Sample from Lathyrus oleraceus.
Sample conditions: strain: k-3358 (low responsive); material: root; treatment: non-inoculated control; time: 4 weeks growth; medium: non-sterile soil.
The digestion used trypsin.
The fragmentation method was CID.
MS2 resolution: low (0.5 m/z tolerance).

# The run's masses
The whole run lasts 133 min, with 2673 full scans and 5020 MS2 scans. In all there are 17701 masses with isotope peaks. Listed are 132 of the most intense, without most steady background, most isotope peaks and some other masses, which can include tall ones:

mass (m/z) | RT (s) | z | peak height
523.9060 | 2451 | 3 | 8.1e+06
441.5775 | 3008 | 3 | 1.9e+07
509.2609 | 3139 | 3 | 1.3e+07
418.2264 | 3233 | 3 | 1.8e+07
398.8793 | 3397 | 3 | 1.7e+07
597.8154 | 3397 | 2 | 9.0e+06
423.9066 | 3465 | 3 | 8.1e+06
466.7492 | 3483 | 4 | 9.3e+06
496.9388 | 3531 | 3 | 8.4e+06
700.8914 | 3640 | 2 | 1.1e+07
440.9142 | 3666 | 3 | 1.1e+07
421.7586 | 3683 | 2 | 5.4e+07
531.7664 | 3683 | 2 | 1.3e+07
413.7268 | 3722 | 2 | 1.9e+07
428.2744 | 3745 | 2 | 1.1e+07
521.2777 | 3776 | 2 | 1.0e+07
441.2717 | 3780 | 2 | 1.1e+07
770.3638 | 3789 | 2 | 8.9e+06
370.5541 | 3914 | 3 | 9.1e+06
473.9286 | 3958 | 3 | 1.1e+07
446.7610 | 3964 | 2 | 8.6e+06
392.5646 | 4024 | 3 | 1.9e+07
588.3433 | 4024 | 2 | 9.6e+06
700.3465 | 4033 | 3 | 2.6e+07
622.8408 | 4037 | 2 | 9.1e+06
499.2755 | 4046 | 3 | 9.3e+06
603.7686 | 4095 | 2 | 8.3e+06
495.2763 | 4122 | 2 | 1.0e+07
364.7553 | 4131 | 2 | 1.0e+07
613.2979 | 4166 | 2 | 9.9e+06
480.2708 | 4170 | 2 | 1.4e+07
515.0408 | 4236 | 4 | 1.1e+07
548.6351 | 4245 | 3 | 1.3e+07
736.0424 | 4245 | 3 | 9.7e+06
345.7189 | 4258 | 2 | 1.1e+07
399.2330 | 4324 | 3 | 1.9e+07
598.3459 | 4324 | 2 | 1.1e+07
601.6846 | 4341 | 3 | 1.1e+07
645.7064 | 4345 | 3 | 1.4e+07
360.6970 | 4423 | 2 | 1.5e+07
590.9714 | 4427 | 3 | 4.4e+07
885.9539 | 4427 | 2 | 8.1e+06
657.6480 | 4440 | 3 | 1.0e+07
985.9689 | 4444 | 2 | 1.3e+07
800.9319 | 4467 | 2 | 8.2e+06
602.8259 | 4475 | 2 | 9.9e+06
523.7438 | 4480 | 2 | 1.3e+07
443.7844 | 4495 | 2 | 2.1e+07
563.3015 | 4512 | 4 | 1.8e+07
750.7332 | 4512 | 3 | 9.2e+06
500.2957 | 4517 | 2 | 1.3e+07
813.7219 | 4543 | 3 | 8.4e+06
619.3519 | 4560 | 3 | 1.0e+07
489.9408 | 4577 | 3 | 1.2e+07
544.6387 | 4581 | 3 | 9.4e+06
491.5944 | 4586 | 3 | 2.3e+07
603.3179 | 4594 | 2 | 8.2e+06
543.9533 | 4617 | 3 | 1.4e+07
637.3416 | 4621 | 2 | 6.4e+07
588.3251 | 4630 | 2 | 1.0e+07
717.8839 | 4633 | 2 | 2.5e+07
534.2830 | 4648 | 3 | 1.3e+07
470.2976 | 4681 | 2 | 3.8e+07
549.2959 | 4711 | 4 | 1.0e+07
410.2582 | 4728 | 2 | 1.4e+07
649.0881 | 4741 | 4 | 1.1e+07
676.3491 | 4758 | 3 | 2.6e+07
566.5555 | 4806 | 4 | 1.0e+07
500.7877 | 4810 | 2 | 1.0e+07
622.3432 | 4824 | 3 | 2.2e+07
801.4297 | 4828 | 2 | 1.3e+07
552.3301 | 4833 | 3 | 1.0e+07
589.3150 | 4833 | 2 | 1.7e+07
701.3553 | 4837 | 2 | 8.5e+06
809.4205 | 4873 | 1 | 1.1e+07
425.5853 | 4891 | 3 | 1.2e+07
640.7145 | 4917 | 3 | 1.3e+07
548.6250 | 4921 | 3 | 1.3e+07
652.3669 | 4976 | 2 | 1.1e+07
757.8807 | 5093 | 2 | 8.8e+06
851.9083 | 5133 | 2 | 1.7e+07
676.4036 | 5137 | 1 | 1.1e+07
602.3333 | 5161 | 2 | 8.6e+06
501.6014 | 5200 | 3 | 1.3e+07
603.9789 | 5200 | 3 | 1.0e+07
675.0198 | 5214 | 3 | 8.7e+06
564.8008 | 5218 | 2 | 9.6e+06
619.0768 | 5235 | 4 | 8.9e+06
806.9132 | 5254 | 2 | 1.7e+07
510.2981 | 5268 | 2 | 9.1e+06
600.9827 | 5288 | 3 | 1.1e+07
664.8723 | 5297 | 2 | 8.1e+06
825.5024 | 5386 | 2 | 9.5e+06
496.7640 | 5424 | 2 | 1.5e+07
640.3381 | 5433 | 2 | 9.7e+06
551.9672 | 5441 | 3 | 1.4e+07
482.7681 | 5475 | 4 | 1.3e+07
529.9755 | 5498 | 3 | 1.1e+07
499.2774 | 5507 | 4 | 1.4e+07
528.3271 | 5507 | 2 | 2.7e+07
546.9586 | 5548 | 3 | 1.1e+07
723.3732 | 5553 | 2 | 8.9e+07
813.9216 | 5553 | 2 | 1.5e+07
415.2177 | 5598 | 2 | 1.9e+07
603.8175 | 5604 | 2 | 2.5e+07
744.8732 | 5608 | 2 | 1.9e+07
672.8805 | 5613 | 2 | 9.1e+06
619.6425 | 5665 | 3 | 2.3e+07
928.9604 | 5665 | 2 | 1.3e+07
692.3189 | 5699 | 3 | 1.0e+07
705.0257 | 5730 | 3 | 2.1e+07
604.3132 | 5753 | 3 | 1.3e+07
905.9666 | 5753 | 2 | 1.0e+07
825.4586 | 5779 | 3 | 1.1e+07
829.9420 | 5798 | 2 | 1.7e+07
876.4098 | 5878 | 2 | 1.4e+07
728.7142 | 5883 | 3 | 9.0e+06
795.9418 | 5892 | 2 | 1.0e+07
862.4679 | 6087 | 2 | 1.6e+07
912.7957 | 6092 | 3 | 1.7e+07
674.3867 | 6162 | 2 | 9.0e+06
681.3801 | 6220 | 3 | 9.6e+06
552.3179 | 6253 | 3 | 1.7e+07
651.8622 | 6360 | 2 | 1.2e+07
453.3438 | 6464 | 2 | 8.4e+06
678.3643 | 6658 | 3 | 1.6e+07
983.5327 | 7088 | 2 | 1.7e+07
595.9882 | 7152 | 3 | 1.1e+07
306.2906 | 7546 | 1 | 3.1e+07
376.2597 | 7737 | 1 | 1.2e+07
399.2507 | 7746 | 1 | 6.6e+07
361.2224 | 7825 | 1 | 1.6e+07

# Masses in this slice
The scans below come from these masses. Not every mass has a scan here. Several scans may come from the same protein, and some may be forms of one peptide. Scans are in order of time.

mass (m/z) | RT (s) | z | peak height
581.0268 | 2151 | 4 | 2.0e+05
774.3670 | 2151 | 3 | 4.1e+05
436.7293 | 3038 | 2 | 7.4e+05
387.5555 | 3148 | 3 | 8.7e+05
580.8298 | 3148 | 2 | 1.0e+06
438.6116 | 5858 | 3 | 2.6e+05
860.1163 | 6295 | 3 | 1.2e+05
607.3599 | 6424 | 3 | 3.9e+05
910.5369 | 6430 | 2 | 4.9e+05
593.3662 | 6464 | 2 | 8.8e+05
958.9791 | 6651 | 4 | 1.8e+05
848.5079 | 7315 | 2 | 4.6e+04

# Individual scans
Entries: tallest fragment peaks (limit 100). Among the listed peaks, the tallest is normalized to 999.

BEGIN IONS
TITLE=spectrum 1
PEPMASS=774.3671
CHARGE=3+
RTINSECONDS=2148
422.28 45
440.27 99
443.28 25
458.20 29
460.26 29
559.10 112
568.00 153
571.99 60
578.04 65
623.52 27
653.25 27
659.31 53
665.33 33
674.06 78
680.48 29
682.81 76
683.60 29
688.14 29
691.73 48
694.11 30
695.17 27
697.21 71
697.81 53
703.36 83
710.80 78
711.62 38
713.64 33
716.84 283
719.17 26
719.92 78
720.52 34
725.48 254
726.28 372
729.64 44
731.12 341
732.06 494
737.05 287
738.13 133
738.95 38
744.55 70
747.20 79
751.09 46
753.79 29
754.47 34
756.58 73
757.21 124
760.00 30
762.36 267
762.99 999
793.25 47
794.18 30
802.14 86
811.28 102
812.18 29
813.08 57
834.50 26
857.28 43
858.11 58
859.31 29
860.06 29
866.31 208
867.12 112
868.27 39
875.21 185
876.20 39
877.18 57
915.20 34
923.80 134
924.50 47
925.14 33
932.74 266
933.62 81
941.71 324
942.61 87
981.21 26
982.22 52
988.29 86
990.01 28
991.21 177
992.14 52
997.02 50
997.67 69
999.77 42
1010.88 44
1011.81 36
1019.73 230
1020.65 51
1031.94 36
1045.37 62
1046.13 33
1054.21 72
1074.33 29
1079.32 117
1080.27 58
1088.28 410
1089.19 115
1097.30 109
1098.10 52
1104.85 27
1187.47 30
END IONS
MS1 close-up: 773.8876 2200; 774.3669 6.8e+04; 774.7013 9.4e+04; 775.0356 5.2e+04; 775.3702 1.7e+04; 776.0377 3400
What it could be:
  [Acetyl]-ATNEDQKQTESGRHQEVGHK: very high
Ion assignments:
440.27: y4
458.20: b4
568.00: y10²⁺
703.36: y18³⁺
737.05: y19³⁺
802.14: y14-H2O²⁺
811.28: b7-H2O or y14²⁺
834.50: y7
875.21: y15²⁺
932.74: y16²⁺ or b16-H2O²⁺
941.71: b16²⁺
991.21: b17²⁺
1019.73: b18²⁺
1088.28: b19²⁺
1187.47: b10

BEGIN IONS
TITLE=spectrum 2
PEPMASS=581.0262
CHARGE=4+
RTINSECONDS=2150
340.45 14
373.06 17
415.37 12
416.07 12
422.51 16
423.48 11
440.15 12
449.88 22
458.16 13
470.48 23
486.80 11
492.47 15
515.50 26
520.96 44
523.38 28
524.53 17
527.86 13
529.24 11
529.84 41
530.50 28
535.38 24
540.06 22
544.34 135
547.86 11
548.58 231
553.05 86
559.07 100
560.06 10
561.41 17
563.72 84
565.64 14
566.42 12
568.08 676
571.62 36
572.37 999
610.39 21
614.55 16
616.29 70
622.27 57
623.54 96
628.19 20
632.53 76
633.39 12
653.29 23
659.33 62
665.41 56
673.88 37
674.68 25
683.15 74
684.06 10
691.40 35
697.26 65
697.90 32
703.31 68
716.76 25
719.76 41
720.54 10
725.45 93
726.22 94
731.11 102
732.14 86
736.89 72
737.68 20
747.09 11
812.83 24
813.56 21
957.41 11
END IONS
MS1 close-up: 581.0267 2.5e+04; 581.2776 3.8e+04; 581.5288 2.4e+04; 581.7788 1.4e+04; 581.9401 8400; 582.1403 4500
What it could be:
  [Acetyl]-ATNEDQKQTESGRHQEVGHK: very high
Ion assignments:
559.07: y10-H2O²⁺
568.08: y10²⁺
623.54: y11-H2O²⁺
632.53: y11²⁺
812.83: b14²⁺

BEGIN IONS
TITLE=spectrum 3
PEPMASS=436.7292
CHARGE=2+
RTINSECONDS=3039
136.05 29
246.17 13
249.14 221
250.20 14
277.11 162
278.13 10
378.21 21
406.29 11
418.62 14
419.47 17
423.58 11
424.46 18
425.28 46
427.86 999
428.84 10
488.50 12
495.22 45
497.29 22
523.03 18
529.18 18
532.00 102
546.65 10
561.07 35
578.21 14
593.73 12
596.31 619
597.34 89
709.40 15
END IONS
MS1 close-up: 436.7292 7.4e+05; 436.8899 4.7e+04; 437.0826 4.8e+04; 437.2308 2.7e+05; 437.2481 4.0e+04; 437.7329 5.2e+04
What it could be:
  YLTGYGAK: high
Ion assignments:
249.14: a2
277.11: b2
378.21: b3
427.86: precursor-H2O²⁺
495.22: y5
596.31: y6
597.34: y6 13C

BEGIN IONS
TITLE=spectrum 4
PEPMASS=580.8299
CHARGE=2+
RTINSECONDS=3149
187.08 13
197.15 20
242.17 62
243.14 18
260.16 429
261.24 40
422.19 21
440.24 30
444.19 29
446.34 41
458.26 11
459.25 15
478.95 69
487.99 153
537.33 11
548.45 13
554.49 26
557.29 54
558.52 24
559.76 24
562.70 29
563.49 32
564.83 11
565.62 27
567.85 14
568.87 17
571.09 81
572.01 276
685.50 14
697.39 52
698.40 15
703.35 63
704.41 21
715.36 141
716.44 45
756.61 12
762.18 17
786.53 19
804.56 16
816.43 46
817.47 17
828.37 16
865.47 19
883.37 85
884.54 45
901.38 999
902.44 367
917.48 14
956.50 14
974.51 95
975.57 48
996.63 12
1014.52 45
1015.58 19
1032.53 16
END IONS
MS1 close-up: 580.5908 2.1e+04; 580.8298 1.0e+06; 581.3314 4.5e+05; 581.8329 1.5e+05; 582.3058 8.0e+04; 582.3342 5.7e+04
What it could be:
  SVGTLKEADLK: very high
Ion assignments:
242.17: y2-H2O
260.16: y2
440.24: b5-H2O
446.34: y4
458.26: b5
487.99: y9²⁺
557.29: y5-H2O
572.01: precursor-H2O²⁺
697.39: b7-H2O
703.35: y6
704.41: y6 13C
715.36: b7
716.44: b7 13C
816.43: y7
817.47: y7 13C
883.37: b9-H2O
901.38: b9
902.44: b9 13C
974.51: y9
975.57: y9 13C
1014.52: b10
1015.58: b10 13C

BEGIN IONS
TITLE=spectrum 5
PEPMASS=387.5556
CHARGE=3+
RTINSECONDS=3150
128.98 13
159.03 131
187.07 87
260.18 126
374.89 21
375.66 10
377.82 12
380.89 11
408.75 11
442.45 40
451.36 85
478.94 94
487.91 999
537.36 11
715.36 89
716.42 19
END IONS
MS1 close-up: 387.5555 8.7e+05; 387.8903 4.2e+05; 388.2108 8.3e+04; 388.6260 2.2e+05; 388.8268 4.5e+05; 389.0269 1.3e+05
The same neutral mass as scan 4, at another charge and at about the same time. The peaks in common include scan 4's b7, y2 and y9²⁺.
What it could be:
  SVGTLKEADLK: very high
Ion assignments:
159.03: a2
187.07: b2
260.18: y2
442.45: b9-H2O²⁺
451.36: b9²⁺
478.94: y9-H2O²⁺
487.91: y9²⁺
715.36: b7
716.42: b7 13C

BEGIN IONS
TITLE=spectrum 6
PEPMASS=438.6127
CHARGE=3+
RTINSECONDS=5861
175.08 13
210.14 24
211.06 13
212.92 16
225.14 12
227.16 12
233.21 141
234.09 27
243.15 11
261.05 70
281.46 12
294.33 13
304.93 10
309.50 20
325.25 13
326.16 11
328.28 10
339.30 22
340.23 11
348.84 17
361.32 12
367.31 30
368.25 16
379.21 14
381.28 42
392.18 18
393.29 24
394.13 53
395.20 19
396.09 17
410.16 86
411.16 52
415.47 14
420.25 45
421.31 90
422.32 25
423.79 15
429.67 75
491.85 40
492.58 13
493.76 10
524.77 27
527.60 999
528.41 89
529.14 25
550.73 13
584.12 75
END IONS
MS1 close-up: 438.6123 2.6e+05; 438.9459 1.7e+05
What it could be: unassigned

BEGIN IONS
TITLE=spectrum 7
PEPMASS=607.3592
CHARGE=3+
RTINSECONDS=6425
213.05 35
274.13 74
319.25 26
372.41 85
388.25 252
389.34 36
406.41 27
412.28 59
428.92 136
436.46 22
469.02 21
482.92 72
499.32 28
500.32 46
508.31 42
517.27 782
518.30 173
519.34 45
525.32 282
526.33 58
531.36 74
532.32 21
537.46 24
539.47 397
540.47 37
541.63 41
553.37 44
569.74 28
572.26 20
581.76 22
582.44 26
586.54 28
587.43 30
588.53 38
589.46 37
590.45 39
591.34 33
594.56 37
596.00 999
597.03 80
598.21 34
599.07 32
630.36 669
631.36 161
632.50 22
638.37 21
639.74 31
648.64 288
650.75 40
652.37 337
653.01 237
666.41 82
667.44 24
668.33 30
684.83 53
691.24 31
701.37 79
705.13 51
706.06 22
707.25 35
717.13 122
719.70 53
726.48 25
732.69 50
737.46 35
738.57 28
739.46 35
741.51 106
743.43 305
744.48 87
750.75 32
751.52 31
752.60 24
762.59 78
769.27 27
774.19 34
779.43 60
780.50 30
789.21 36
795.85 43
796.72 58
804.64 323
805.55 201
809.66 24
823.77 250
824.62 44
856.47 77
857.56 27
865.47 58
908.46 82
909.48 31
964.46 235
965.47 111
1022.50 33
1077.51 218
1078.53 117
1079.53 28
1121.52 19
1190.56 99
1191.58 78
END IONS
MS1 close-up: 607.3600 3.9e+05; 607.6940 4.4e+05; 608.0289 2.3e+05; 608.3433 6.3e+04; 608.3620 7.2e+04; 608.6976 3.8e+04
What it could be:
  LVAQIPEGGVLLLENVR: very high
Ion assignments:
213.05: b2
274.13: y2
372.41: y6²⁺
388.25: y3
389.34: y3 13C
412.28: b4
428.92: y7²⁺
508.31: b5-NH3
517.27: y4
518.30: y4 13C
525.32: b5
539.47: b11²⁺
596.00: b12²⁺
630.36: y5
631.36: y5 13C
648.64: y12²⁺
652.37: b13²⁺
717.13: b14²⁺
743.43: y6
744.48: y6 13C
804.64: y15²⁺
823.77: b16²⁺
856.47: y7
857.56: y7 13C
865.47: b9
964.46: b10
965.47: b10 13C
1077.51: b11
1078.53: b11 13C
1190.56: b12
1191.58: b12 13C

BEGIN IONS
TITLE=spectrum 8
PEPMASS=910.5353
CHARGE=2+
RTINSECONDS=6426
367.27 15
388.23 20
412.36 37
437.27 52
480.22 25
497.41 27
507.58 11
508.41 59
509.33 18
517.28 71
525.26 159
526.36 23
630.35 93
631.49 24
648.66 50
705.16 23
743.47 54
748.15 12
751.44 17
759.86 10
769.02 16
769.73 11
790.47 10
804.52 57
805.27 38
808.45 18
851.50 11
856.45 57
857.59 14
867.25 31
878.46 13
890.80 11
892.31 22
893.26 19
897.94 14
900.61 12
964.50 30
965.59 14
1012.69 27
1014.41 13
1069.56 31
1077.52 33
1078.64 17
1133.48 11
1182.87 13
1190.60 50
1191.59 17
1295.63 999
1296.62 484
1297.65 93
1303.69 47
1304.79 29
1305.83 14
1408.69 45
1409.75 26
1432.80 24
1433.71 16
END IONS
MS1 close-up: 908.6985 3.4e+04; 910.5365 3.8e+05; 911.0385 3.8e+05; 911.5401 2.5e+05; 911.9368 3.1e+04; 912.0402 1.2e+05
Same neutral mass as scan 7, at another charge and at about the same time. The peaks in common include that scan's b10, b11, b12, y4, y5, y6, y7 and y15²⁺.
What it could be:
  LVAQIPEGGVLLLENVR: very high
Ion assignments:
412.36: b4
497.41: a5
517.28: y4
525.26: b5
526.36: b5 13C
630.35: y5
631.49: y5 13C
743.47: y6
804.52: y15²⁺
856.45: y7
857.59: y7 13C
964.50: b10
965.59: b10 13C
1069.56: y10
1077.52: b11
1078.64: b11 13C
1190.60: b12
1191.59: b12 13C
1295.63: y12
1296.62: y12 13C
1303.69: b13
1304.79: b13 13C
1408.69: y13
1409.75: y13 13C
1432.80: b14
1433.71: b14 13C

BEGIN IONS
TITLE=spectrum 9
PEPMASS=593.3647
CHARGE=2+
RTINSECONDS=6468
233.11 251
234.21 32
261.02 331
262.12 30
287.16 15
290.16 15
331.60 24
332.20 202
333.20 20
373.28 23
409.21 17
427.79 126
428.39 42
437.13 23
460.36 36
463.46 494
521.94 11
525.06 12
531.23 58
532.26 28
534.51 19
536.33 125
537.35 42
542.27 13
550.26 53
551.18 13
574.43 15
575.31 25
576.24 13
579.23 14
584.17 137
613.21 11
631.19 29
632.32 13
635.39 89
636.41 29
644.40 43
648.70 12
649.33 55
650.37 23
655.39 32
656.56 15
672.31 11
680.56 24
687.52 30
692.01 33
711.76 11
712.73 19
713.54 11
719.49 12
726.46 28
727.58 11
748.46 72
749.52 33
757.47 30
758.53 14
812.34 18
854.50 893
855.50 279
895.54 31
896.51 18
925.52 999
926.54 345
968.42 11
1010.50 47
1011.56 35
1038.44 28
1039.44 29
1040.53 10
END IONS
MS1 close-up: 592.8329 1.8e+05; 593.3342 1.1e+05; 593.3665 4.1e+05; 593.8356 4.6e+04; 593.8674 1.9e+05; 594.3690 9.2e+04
What it could be:
  FIAPILAEIAK: very high
Ion assignments:
233.11: a2
261.02: b2
332.20: b3
427.79: y8²⁺
460.36: y4
463.46: y9²⁺
531.23: y5
584.17: precursor-H2O²⁺
644.40: y6
655.39: b6
656.56: b6 13C
726.46: b7
727.58: b7 13C
757.47: y7
758.53: y7 13C
854.50: y8
855.50: b8
925.52: y9
926.54: y9 13C

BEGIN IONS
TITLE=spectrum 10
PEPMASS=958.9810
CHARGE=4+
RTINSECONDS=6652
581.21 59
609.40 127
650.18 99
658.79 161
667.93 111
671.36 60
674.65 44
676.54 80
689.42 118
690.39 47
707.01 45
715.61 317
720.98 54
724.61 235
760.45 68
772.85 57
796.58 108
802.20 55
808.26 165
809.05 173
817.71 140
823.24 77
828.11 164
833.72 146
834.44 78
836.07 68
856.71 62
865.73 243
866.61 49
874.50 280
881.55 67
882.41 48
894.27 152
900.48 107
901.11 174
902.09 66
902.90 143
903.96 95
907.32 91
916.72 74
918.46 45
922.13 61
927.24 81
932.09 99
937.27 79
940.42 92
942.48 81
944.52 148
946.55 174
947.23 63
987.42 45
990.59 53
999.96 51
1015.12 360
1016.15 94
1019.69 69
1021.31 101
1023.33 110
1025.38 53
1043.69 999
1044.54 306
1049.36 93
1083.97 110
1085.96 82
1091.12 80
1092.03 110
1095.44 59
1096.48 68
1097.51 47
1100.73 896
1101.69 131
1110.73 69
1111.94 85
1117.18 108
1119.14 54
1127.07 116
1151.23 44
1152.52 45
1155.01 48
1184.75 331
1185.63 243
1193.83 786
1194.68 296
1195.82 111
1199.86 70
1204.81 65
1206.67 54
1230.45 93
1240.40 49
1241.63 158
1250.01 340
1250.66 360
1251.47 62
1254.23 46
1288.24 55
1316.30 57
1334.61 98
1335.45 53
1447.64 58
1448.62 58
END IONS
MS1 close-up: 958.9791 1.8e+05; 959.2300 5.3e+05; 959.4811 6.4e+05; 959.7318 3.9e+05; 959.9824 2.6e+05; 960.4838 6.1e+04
What it could be:
  TFNEALDKSQTVIWNGPMGVFEFDKFAAGTEAIAK: high
Ion assignments:
667.93: b12²⁺
689.42: y7
690.39: y7 13C
724.61: b13²⁺
760.45: y8
817.71: b14²⁺
874.50: b15²⁺
901.11: y17²⁺
902.90: b16²⁺
1015.12: y19²⁺ or y28³⁺
1043.69: y20²⁺
1100.73: y21²⁺
1184.75: y22-H2O²⁺
1193.83: y22²⁺
1250.01: y23²⁺
1334.61: b12
1335.45: b12 13C
1447.64: b13
1448.62: b13 13C

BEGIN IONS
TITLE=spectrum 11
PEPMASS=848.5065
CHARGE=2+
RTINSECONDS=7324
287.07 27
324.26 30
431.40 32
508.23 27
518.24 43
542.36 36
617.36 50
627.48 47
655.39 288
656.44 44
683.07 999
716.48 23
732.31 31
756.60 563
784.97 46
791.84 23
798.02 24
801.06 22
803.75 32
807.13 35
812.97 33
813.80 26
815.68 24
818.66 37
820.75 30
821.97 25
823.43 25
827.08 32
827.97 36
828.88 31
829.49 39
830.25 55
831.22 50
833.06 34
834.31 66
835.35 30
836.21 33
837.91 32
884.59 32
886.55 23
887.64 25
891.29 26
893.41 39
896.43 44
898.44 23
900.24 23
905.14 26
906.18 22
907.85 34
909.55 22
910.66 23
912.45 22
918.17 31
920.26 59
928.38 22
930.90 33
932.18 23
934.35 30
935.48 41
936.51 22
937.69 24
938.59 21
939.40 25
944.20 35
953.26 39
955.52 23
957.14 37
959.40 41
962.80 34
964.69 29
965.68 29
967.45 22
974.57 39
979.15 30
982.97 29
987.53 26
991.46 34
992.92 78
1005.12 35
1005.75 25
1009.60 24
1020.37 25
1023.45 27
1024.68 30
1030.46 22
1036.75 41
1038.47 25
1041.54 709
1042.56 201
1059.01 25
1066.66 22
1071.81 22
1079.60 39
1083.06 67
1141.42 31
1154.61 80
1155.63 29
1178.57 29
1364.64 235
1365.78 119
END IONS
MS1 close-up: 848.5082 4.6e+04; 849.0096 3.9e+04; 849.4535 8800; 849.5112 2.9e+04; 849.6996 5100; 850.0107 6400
What it could be:
  ALFPIIPDLVVSGINK: very high
Ion assignments:
518.24: y5
542.36: b5
617.36: y6
655.39: b6
656.44: b6 13C
683.07: y13²⁺
716.48: y7
756.60: y14²⁺
829.49: y8
1041.54: y10
1042.56: y10 13C
1079.60: b10
1154.61: y11
1155.63: y11 13C
1364.64: y13
1365.78: y13 13C

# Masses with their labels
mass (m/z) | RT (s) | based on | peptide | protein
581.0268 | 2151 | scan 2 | [Acetyl]-ATNEDQKQTESGRHQEVGHK | caffeoyl-CoA O-methyltransferase (A0A9D4VQD5)
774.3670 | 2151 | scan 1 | [Acetyl]-ATNEDQKQTESGRHQEVGHK | caffeoyl-CoA O-methyltransferase (A0A9D4VQD5)
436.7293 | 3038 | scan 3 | YLTGYGAK | Phosphoglycerate kinase (A0A9D5BBA5)
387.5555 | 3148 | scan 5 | SVGTLKEADLK | Phosphoglycerate kinase (A0A9D5BBA5)
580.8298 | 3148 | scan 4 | SVGTLKEADLK | Phosphoglycerate kinase (A0A9D5BBA5)
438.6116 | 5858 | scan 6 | unassigned | -
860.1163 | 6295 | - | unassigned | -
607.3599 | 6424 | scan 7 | LVAQIPEGGVLLLENVR | Phosphoglycerate kinase (A0A9D5BBA5)
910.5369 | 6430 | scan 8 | LVAQIPEGGVLLLENVR | Phosphoglycerate kinase (A0A9D5BBA5)
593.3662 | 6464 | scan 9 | FIAPILAEIAK | Thioredoxin (A0A9D5A0K7)
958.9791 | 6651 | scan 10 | TFNEALDKSQTVIWNGPMGVFEFDKFAAGTEAIAK | Phosphoglycerate kinase (A0A9D5BBA5)
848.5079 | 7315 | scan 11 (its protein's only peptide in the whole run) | ALFPIIPDLVVSGINK | Survival protein SurE-like phosphatase/nucleotidase domain-containing protein (A0A9D4Y1N9) (rests on one peptide)

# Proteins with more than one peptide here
- Scans 3, 4, 5, 7, 8 and 10: 4 peptides of Phosphoglycerate kinase (KIW84_010284, A0A9D5BBA5). These scans cover residues 100-110, 145-152, 200-216 and 401-435 of its 495 residues.